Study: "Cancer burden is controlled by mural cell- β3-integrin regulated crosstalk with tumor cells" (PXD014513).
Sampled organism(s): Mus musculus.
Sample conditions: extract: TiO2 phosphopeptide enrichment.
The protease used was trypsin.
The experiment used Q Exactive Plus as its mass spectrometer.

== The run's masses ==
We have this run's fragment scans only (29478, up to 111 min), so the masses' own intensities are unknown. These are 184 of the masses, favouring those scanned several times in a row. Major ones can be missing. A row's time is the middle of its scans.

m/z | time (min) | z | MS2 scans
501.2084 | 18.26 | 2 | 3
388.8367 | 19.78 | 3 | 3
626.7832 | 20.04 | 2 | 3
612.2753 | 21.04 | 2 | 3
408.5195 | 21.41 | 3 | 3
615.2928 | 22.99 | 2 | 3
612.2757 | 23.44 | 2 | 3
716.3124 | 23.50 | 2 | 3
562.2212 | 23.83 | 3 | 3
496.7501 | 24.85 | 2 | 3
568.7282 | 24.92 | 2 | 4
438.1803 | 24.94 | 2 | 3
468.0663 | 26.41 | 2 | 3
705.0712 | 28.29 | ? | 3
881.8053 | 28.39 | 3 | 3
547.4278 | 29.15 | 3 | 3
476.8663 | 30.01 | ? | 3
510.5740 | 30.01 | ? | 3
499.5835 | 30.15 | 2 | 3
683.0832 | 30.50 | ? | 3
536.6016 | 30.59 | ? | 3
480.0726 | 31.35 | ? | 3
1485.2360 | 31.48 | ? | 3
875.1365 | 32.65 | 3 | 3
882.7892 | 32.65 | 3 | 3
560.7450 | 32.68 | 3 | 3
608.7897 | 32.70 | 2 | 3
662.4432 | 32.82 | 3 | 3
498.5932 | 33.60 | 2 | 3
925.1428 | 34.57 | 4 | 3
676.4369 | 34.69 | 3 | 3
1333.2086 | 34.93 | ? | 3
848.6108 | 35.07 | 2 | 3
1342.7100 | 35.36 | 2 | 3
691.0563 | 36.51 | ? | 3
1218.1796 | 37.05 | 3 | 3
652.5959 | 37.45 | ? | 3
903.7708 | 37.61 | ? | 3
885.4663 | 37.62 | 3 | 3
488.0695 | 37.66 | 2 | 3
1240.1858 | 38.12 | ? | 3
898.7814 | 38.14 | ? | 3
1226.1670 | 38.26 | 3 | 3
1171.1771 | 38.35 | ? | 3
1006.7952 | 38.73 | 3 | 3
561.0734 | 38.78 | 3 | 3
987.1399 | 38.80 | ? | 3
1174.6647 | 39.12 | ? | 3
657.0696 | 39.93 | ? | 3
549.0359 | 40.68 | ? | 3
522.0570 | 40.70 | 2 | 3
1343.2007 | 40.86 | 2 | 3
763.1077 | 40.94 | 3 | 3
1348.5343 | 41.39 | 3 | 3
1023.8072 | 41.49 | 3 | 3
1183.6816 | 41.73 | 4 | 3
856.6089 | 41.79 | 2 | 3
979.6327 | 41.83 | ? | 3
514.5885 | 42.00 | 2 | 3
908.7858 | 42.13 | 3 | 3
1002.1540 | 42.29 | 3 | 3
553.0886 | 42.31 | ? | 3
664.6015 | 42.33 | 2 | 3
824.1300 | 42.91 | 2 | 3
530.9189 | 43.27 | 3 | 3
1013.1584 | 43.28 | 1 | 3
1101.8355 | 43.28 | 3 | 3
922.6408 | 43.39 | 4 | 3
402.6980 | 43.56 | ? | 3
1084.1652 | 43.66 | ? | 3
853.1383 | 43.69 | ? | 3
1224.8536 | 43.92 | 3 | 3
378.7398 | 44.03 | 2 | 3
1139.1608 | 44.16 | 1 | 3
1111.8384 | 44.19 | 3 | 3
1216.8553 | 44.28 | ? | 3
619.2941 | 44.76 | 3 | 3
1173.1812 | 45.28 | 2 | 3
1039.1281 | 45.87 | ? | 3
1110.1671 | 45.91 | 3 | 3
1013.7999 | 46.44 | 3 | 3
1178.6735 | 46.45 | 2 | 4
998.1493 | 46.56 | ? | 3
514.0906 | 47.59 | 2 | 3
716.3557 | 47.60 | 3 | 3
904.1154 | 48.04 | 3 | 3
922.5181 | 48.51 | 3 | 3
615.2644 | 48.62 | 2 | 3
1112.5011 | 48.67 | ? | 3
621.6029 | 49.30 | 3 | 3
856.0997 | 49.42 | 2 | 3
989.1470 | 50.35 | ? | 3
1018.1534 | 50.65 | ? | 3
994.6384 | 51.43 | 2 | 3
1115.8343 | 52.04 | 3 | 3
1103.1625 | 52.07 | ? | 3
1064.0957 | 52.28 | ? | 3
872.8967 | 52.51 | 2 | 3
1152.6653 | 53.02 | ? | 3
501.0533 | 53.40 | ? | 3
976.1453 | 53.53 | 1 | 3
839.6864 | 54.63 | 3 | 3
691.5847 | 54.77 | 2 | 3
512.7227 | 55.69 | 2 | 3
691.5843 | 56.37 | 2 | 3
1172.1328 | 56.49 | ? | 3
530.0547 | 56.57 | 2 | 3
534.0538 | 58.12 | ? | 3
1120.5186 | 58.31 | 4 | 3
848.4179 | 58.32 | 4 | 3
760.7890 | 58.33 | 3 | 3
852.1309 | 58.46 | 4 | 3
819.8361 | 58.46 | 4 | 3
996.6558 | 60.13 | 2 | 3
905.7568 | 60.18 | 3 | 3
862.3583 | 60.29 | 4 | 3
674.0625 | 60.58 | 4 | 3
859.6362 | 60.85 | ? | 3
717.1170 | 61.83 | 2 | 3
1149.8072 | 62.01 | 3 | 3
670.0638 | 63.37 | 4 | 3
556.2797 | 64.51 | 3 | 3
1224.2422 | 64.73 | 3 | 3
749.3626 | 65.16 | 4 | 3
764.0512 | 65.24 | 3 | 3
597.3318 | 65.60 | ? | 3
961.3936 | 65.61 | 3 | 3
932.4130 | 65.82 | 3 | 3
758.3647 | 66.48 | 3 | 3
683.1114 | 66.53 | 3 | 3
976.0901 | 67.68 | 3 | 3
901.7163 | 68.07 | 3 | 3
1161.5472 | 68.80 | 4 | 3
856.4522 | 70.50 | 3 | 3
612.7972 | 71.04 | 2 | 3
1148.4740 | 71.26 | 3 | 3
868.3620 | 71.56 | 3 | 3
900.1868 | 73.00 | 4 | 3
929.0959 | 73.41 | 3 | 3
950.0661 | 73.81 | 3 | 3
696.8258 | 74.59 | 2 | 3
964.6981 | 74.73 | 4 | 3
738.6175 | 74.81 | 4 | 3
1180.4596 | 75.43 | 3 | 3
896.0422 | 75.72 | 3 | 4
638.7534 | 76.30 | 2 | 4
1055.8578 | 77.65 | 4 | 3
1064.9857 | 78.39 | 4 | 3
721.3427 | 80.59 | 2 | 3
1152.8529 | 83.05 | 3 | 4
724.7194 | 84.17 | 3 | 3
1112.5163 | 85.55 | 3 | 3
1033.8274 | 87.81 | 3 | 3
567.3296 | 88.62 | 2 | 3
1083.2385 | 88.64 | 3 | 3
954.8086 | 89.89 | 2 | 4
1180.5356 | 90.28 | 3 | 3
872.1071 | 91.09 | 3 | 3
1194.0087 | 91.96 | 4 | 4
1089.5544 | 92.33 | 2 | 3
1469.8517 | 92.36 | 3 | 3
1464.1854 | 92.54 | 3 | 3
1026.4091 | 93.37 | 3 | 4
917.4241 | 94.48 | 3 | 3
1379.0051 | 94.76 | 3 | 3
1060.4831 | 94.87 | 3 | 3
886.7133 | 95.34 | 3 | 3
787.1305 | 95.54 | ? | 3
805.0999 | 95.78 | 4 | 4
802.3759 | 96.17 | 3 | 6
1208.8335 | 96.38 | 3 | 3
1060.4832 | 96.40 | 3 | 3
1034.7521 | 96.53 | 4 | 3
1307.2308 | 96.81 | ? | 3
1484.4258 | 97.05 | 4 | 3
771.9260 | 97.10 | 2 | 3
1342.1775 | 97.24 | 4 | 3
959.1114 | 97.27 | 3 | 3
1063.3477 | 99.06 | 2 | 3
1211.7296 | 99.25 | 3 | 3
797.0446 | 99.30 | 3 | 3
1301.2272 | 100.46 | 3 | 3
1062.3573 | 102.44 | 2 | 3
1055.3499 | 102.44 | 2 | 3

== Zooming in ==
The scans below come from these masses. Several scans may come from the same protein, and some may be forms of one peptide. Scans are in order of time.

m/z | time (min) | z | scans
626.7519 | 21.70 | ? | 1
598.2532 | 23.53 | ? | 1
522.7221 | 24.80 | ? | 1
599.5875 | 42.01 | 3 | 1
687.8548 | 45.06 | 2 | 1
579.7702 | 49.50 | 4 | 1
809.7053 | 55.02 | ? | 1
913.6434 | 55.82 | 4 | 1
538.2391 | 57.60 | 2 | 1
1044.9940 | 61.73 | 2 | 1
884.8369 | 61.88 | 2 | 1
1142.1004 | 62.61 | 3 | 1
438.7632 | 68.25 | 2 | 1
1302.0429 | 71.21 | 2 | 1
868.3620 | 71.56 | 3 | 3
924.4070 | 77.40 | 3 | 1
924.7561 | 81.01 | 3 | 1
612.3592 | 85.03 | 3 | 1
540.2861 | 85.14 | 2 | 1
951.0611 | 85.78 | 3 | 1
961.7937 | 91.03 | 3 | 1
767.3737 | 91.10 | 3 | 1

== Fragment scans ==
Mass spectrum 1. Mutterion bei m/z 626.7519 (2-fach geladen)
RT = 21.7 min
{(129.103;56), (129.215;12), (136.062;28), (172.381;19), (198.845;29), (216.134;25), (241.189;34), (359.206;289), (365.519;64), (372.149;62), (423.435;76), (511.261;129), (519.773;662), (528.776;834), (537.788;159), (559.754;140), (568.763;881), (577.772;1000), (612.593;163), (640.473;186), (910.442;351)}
Possible sequences:
* KSGS[Phospho]ISSS[Phospho]PSR (confidence 15%)
* KSGSIS[Phospho]SS[Phospho]PSR (confidence 10%)
* KSGS[Phospho]IS[Phospho]SSPSR (confidence 5%)
* KSGSISS[Phospho]S[Phospho]PSR (confidence 5%)
Peak assignments (best match):
577.772: prec-H3PO4²⁺
359.206: y(3)
216.134: b(2)

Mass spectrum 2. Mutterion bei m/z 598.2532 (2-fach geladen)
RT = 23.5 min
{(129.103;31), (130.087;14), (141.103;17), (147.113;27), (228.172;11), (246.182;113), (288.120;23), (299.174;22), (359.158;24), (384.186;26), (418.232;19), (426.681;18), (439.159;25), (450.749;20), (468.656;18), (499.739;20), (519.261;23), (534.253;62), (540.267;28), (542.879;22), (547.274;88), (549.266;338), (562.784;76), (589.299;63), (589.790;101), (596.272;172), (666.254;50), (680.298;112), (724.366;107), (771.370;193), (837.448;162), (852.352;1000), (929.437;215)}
Possible sequences:
* S[Phospho]VSASHEGDVK (confidence 99%)
Peak assignments:
852.352: b(9)-H3PO4
549.266: prec-H3PO4²⁺
929.437: y(9)
771.370: y(7)
246.182: y(2)
680.298: b(7)-H3PO4
547.274: y(5)
129.103: y(1)-H2O
147.113: y(1)
439.159: internal HEGD
418.232: y(4)
426.681: b(9)-H3PO4²⁺
130.087: y(1)-NH3
228.172: y(2)-H2O

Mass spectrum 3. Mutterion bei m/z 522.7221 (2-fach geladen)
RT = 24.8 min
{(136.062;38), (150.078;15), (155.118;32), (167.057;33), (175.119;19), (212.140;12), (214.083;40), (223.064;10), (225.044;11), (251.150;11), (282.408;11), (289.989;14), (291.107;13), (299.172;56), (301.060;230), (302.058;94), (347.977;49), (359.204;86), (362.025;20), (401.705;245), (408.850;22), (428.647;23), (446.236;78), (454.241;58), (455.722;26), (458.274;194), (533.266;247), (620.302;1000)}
Possible sequences:
* SGS[Phospho]ISSSPSR (confidence 85%)
* S[Phospho]GSISSSPSR (confidence 10%)
Peak assignments (best match):
620.302: y(6)
533.266: y(5)
401.705: y(8)-H3PO4²⁺
359.204: y(3)
446.236: y(4)
214.083: b(3)-H3PO4
175.119: y(1)

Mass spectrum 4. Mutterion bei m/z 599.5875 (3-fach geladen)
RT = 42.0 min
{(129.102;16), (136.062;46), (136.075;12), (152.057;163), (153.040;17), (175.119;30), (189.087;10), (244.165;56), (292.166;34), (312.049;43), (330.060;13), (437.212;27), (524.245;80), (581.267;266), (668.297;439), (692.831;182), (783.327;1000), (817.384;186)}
Possible sequences:
* KYS[Phospho]PSSQGVDSGSFDR (confidence 65%)
* KYSPSS[Phospho]QGVDSGSFDR (confidence 15%)
* KYSPS[Phospho]SQGVDSGSFDR (confidence 15%)
Peak assignments (best match):
783.327: y(7)
668.297: y(6)
581.267: y(5)
817.384: b(8)-H3PO4
524.245: y(4)
292.166: b(2)
175.119: y(1)
437.212: y(3)
136.075: immonium Y

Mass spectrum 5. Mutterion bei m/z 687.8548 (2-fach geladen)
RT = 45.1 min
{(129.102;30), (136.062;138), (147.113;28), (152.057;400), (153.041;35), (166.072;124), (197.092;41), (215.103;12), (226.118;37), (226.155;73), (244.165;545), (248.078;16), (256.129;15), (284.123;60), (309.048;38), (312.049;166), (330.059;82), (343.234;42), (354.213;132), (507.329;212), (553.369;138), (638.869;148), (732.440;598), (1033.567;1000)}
Possible sequences:
* [Acetyl]-ATSPQKS[Phospho]PLVPK (confidence 80%)
* [Acetyl]-ATS[Phospho]PQKSPLVPK (confidence 10%)
Peak assignments (best match):
1033.567: b(10)-H3PO4
244.165: y(2)
638.869: prec-H3PO4²⁺
553.369: y(5)
354.213: internal PQK
226.155: y(2)-H2O
284.123: b(3)-H2O
343.234: y(3)
197.092: b(2)-H2O
226.118: internal PQ
129.102: y(1)-H2O
147.113: y(1)
215.103: b(2)

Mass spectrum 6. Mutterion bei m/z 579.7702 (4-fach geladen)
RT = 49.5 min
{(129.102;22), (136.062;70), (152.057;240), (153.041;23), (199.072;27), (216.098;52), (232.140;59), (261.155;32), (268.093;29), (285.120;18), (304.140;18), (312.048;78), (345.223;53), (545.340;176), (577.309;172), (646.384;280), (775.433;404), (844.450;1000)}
Possible sequences: none found

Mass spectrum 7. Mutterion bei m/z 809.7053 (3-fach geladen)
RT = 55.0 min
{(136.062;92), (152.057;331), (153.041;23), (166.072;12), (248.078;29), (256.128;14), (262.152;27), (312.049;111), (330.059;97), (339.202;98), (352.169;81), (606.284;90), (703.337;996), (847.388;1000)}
Possible sequences:
* SAPLQSLTTS[Phospho]PTTSQGSPGTGESR (confidence 30%)
* SAPLQS[Phospho]LTTSPTTSQGSPGTGESR (confidence 5%)
* SAPLQSLTTSPTTS[Phospho]QGSPGTGESR (confidence 5%)
Peak assignments (best match):
847.388: y(9)
703.337: y(7)
339.202: internal PLQ
606.284: y(6)
352.169: y(7)²⁺
262.152: y(2)
256.128: b(3)

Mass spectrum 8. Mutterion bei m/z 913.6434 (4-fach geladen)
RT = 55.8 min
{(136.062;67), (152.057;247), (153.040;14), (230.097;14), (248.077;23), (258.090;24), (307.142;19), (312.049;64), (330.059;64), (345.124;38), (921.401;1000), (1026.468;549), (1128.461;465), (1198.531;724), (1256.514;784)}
Possible sequences:
* ALGC[Carbamidomethyl]HPS[Phospho]PEVQPC[Carbamidomethyl]SPLPSGEDAHAELDSPAASC[Carbamidomethyl]K (confidence 60%)
Peak assignments:
921.401: y(18)²⁺
1256.514: b(11)
1198.531: y(23)²⁺
1026.468: y(20)²⁺
1128.461: b(10)
345.124: internal PC[Carbamidomethyl]S
258.090: internal PC[Carbamidomethyl]
307.142: y(2)
230.097: internal PC[Carbamidomethyl]-CO

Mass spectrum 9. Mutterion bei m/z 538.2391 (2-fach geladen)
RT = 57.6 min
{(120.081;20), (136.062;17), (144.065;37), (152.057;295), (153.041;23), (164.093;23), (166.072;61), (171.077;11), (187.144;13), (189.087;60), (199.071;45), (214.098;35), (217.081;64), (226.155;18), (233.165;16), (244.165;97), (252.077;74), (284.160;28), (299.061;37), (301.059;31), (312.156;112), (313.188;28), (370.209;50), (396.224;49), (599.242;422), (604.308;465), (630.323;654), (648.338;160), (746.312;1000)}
Possible sequences:
* DTIFSTS[Phospho]PK (confidence 90%)
Peak assignments:
746.312: y(6)
599.242: y(5)
648.338: y(6)-H3PO4
312.156: b(3)-H2O
244.165: y(2)
217.081: b(2)
189.087: a(2)
199.071: b(2)-H2O
313.188: y(3)-H3PO4
120.081: immonium F
226.155: y(2)-H2O

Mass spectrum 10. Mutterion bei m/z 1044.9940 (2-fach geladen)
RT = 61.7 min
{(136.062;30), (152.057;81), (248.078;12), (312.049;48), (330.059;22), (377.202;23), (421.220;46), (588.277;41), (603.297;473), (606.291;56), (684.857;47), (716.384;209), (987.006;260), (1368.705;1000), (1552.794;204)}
Possible sequences:
* QQLS[Phospho]PSPGQEAGILPETEK (confidence 85%)
Peak assignments:
1368.705: y(13)
603.297: y(5)
716.384: y(6)
1552.794: y(15)
684.857: y(13)²⁺
377.202: y(3)

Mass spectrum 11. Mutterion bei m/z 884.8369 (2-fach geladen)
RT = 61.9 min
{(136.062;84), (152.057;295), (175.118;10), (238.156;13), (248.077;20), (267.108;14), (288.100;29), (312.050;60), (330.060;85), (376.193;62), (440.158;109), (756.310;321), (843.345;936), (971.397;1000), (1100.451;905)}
Possible sequences:
* [Acetyl]-MNT[Phospho]SLEQSGC[Carbamidomethyl]YSNR (confidence 55%)
* [Acetyl]-MNTS[Phospho]LEQSGC[Carbamidomethyl]YSNR (confidence 45%)
Peak assignments (best match):
971.397: y(8)
843.345: y(7)
1100.451: y(9)
756.310: y(6)
376.193: y(3)
288.100: b(2)
175.118: y(1)

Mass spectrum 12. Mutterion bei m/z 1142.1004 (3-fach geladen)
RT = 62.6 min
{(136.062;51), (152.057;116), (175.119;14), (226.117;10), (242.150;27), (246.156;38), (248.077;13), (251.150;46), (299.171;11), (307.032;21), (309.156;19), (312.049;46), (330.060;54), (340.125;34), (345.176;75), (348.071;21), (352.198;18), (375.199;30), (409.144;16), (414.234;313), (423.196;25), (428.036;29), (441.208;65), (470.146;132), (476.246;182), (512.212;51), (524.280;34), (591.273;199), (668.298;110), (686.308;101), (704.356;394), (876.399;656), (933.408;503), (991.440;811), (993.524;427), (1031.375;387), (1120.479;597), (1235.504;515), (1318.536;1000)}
Possible sequences:
* LQGGGGSEPS[Phospho]LEEGNGDSEQT[Phospho]DEDGDLDTEAR (confidence 40%)
* LQGGGGSEPSLEEGNGDS[Phospho]EQT[Phospho]DEDGDLDTEAR (confidence 30%)
* LQGGGGSEPS[Phospho]LEEGNGDS[Phospho]EQTDEDGDLDTEAR (confidence 15%)
Peak assignments (best match):
1318.536: y(12)-H3PO4
991.440: y(9)
876.399: y(8)
1120.479: y(10)
1235.504: y(11)
704.356: y(6)
591.273: y(5)
476.246: y(4)
668.298: b(8)-H2O
686.308: b(8)
246.156: y(2)
375.199: y(3)
242.150: b(2)
175.119: y(1)
299.171: b(3)

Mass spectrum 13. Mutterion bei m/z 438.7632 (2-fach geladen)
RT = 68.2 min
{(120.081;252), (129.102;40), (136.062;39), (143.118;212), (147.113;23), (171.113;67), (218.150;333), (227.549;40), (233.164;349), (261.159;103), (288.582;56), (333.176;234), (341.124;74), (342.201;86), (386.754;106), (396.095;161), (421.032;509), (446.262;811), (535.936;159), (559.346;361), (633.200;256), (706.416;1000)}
Possible sequences:
* GLFIIDAK (confidence 98%)
Peak assignments:
706.416: y(6)
446.262: y(4)
559.346: y(5)
233.164: internal LF-CO
218.150: y(2)
120.081: immonium F
333.176: y(3)
143.118: a(2)
261.159: internal LF
342.201: internal IID
171.113: b(2)
129.102: y(1)-H2O
147.113: y(1)

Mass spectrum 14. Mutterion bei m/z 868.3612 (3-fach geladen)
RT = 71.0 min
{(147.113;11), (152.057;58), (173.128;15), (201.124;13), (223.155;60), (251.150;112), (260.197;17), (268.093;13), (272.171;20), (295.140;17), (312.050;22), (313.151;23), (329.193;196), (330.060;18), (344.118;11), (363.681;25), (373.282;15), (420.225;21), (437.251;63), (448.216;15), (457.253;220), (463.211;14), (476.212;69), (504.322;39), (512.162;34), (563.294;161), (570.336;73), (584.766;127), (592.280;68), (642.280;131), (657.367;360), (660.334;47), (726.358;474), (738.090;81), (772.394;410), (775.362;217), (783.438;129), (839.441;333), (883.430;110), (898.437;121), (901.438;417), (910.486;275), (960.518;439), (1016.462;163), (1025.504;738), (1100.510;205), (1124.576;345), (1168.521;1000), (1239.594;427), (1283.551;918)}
Possible sequences:
* HLPSQYLADVDT[Phospho]S[Phospho]DEDSIQGPR (confidence 99%)
Peak assignments:
1025.504: b(9)
726.358: b(6)
1239.594: b(11)
901.438: y(8)
772.394: y(7)
657.367: y(6)
1124.576: b(10)
839.441: b(7)
910.486: b(8)
457.253: y(4)
329.193: y(3)
1016.462: y(9)
563.294: b(5)
251.150: b(2)
883.430: y(8)-H2O
570.336: y(5)
476.212: internal PSQY
223.155: a(2)
660.334: internal PSQYLA
363.681: b(6)²⁺
313.151: internal PSQ
420.225: b(7)²⁺
272.171: y(2)
295.140: internal PSQ-H2O
173.128: internal SI-CO
201.124: internal SI

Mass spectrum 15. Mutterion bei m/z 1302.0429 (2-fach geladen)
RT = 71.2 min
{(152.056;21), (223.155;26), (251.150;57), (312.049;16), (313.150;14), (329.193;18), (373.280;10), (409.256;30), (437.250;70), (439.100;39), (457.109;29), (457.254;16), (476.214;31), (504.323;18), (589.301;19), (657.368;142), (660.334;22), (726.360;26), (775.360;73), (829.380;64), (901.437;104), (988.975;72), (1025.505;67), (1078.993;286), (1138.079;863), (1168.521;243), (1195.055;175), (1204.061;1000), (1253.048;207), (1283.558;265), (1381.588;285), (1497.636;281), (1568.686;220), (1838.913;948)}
The same neutral mass as scan 14, in a different charge state and at about the same time. Recurring here: scan 14's b(2), b(6), b(9), y(3), y(4), y(6) and y(8).
Possible sequences:
* HLPSQYLADVDT[Phospho]S[Phospho]DEDSIQGPR (confidence 90%)
Peak assignments:
1253.048: prec-H3PO4²⁺
657.368: y(6)
901.437: y(8)
1025.505: b(9)
251.150: b(2)
726.360: b(6)
223.155: a(2)
329.193: y(3)
457.254: y(4)

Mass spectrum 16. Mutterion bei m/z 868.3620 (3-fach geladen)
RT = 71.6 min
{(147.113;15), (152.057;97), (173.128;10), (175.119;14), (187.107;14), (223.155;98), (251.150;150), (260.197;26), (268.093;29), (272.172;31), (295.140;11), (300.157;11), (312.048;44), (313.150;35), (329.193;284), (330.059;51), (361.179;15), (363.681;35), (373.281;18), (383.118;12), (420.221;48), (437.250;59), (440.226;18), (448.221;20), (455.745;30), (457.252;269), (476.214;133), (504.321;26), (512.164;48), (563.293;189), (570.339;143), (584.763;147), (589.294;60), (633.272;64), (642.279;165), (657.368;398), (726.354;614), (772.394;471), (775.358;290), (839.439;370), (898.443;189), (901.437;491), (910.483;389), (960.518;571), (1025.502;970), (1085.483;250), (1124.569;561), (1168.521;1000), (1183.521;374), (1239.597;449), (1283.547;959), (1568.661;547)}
Same precursor as scan 14. Shared peaks include that scan's b(11), y(2), y(3), y(4), y(5), y(6), y(7) and y(8).
Possible sequences:
* HLPSQYLADVDT[Phospho]S[Phospho]DEDSIQGPR (confidence 99%)
Peak assignments:
1025.502: b(9)
726.354: b(6)
1124.569: b(10)
901.437: y(8)
772.394: y(7)
1239.597: b(11)
657.368: y(6)
910.483: b(8)
839.439: b(7)
329.193: y(3)
457.252: y(4)
1085.483: y(10)-H3PO4
563.293: b(5)
251.150: b(2)
570.339: y(5)
476.214: internal PSQY
223.155: a(2)
589.294: internal PSQYL
420.221: b(7)²⁺
313.150: internal PSQ
363.681: b(6)²⁺
272.172: y(2)
455.745: b(8)²⁺
440.226: y(4)-NH3
175.119: y(1)
295.140: internal PSQ-H2O
300.157: internal LAD

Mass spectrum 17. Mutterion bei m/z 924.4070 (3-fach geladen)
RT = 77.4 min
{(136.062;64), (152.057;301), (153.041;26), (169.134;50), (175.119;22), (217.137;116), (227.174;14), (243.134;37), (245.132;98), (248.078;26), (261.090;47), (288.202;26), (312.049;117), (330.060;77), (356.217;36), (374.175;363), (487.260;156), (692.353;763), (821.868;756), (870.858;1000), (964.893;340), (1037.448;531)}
Possible sequences:
* LMELLNETSPSSQETHDS[Phospho]PFC[Carbamidomethyl]LR (confidence 65%)
* LMELLNETSPSS[Phospho]QETHDSPFC[Carbamidomethyl]LR (confidence 10%)
* LMELLNETSPS[Phospho]SQETHDSPFC[Carbamidomethyl]LR (confidence 5%)
* LMELLNETSPSSQET[Phospho]HDSPFC[Carbamidomethyl]LR (confidence 5%)
Peak assignments (best match):
870.858: y(14)²⁺
692.353: y(5)
821.868: y(14)-H3PO4²⁺
1037.448: y(18)-H3PO4²⁺
374.175: b(3)
964.893: y(16)²⁺
487.260: b(4)
217.137: a(2)
245.132: b(2)
261.090: internal ME
243.134: internal EL
356.217: internal ELL
288.202: y(2)
175.119: y(1)
227.174: internal LL

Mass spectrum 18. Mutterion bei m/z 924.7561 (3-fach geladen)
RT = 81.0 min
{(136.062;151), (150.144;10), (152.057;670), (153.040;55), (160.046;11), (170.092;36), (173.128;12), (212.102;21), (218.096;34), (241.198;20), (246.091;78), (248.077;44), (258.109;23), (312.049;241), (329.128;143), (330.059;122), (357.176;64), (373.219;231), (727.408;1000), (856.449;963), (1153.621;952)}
Possible sequences:
* NMTVEQLLTGS[Phospho]PTS[Phospho]PTVEPEKPTR (confidence 35%)
* NMT[Phospho]VEQLLTGSPTS[Phospho]PTVEPEKPTR (confidence 10%)
* NMT[Phospho]VEQLLTGS[Phospho]PTSPTVEPEKPTR (confidence 5%)
Peak assignments (best match):
727.408: y(6)
856.449: y(7)
1153.621: y(10)
373.219: y(3)
329.128: b(3)-H2O
246.091: b(2)
357.176: internal VEQ
218.096: a(2)
258.109: internal EQ

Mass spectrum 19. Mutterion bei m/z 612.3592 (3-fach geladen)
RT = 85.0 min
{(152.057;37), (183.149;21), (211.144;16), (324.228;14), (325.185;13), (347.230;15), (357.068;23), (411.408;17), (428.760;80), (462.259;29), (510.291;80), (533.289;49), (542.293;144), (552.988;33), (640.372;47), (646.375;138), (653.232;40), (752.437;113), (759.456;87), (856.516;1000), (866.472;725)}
Possible sequences:
* KEGGLGPLNIPLLADVTK (confidence 99%)
Peak assignments:
856.516: y(8)
866.472: b(9)
542.293: b(6)
646.375: y(6)
752.437: b(8)
759.456: y(7)
428.760: y(8)²⁺
510.291: internal PLLAD
533.289: y(5)
462.259: y(4)
183.149: internal PL-CO
211.144: internal PL
347.230: y(3)
324.228: internal IPL
325.185: internal PLN

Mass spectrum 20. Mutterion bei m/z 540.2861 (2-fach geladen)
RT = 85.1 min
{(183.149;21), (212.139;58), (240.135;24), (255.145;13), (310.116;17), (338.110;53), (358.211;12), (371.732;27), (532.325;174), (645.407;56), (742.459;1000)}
Possible sequences:
* S[Phospho]GIPIFLPR (confidence 90%)
Peak assignments:
742.459: y(6)
532.325: y(4)
645.407: y(5)
338.110: b(3)
371.732: y(6)²⁺
240.135: b(3)-H3PO4
310.116: a(3)
255.145: y(2)-NH3
358.211: internal PIF

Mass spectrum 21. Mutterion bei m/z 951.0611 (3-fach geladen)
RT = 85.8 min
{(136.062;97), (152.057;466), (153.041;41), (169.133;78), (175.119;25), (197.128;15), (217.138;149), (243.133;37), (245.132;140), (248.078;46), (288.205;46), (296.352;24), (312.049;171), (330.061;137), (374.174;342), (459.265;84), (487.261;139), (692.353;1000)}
Possible sequences:
* LMELLNETS[Phospho]PSSQETHDS[Phospho]PFC[Carbamidomethyl]LR (confidence 35%)
* LMELLNETSPS[Phospho]SQETHDS[Phospho]PFC[Carbamidomethyl]LR (confidence 10%)
* LMELLNETSPSS[Phospho]QETHDS[Phospho]PFC[Carbamidomethyl]LR (confidence 10%)
* LMELLNETS[Phospho]PSS[Phospho]QETHDSPFC[Carbamidomethyl]LR (confidence 5%)
Peak assignments (best match):
692.353: y(5)
374.174: b(3)
217.138: a(2)
245.132: b(2)
487.261: b(4)
459.265: a(4)
288.205: y(2)
243.133: internal EL
175.119: y(1)

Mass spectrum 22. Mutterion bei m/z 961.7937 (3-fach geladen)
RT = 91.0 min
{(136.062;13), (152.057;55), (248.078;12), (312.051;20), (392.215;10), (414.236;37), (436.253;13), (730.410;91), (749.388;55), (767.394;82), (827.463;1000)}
Possible sequences:
* TEAVS[Phospho]PTVSQLSAVFENSEPPGALTSGK (confidence 40%)
* TEAVSPTVSQLS[Phospho]AVFENSEPPGALTSGK (confidence 5%)
Peak assignments (best match):
827.463: y(9)
730.410: y(8)
767.394: b(8)-H3PO4
414.236: y(9)²⁺
436.253: internal PPGAL
392.215: y(4)

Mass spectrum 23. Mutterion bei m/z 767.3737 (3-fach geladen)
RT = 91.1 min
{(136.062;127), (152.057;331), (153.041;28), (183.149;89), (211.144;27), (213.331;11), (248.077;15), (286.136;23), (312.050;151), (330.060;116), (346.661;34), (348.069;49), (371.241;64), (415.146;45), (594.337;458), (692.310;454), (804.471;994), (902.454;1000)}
Possible sequences:
* DSETIEDVAVEPLPLPGS[Phospho]PVR (confidence 60%)
Peak assignments:
902.454: y(8)
804.471: y(8)-H3PO4
594.337: y(6)-H3PO4
692.310: y(6)
183.149: internal PL-CO
371.241: y(3)
415.146: b(4)-H2O
346.661: y(6)²⁺
211.144: internal PL

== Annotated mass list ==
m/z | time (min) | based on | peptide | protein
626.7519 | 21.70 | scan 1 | KSGS[Phospho]ISSS[Phospho]PSR (only a guess) | Lbr, if the peptide is right
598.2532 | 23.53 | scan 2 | S[Phospho]VSASHEGDVK | Lbr
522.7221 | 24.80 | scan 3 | SGS[Phospho]ISSSPSR (site uncertain) | Lbr
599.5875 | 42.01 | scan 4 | KYS[Phospho]PSSQGVDSGSFDR (site uncertain) | Mlph
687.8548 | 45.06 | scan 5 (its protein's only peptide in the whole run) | [Acetyl]-ATSPQKS[Phospho]PLVPK (site uncertain) | Parva (rests on one peptide)
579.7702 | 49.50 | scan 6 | unknown | -
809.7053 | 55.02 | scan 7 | SAPLQSLTTS[Phospho]PTTSQGSPGTGESR (only a guess) | Usp36, if the peptide is right
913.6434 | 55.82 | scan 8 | ALGC[Carbamidomethyl]HPS[Phospho]PEVQPC[Carbamidomethyl]SPLPSGEDAHAELDSPAASC[Carbamidomethyl]K (uncertain) | a variant or close relative of Mlph, if the peptide is right
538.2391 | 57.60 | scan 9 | DTIFSTS[Phospho]PK | Usp36
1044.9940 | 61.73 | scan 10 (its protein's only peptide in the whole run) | QQLS[Phospho]PSPGQEAGILPETEK | Cpeb4 (rests on one peptide)
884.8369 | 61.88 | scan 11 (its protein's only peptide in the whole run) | [Acetyl]-MNT[Phospho]SLEQSGC[Carbamidomethyl]YSNR (site uncertain) | Ncoa4 (rests on one peptide)
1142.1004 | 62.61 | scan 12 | LQGGGGSEPS[Phospho]LEEGNGDSEQT[Phospho]DEDGDLDTEAR (site uncertain) | Mlph
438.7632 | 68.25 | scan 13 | GLFIIDAK | Prdx2
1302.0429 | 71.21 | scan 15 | HLPSQYLADVDT[Phospho]S[Phospho]DEDSIQGPR | Mlph
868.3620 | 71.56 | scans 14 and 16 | HLPSQYLADVDT[Phospho]S[Phospho]DEDSIQGPR | Mlph
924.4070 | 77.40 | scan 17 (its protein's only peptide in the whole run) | LMELLNETSPSSQETHDS[Phospho]PFC[Carbamidomethyl]LR (site uncertain) | Deptor (rests on one peptide)
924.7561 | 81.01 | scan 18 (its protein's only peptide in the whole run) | NMTVEQLLTGS[Phospho]PTS[Phospho]PTVEPEKPTR (only a guess) | Ube2o, if the peptide is right (rests on one peptide)
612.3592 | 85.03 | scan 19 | KEGGLGPLNIPLLADVTK | Prdx2
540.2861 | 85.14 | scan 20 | S[Phospho]GIPIFLPR | Mlph
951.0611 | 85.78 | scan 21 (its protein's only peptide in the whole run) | LMELLNETS[Phospho]PSSQETHDS[Phospho]PFC[Carbamidomethyl]LR (only a guess) | Deptor, if the peptide is right (rests on one peptide)
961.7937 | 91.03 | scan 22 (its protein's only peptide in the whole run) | TEAVS[Phospho]PTVSQLSAVFENSEPPGALTSGK (only a guess) | Ppp1r9a, if the peptide is right (rests on one peptide)
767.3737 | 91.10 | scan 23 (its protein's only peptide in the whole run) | DSETIEDVAVEPLPLPGS[Phospho]PVR (uncertain) | Fsaf1, if the peptide is right (rests on one peptide)

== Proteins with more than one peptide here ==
- Scans 2 and 3: 2 peptides of Delta(14)-sterol reductase LBR (Lbr, Q3U9G9). These scans cover residues 65-74 and 101-111 of its 626 residues. Scan 1 may belong here too.
- Scans 4, 12, 14, 15, 16 and 20: 4 peptides of Melanophilin (Mlph, Q91V27). These scans cover residues 145-176, 301-322, 498-506 and 542-557 of its 590 residues. Scan 8 may belong here too.
- Scans 13 and 19: 2 peptides of Peroxiredoxin-2 (Prdx2, Q61171). These scans cover residues 92-109 and 128-135 of its 198 residues.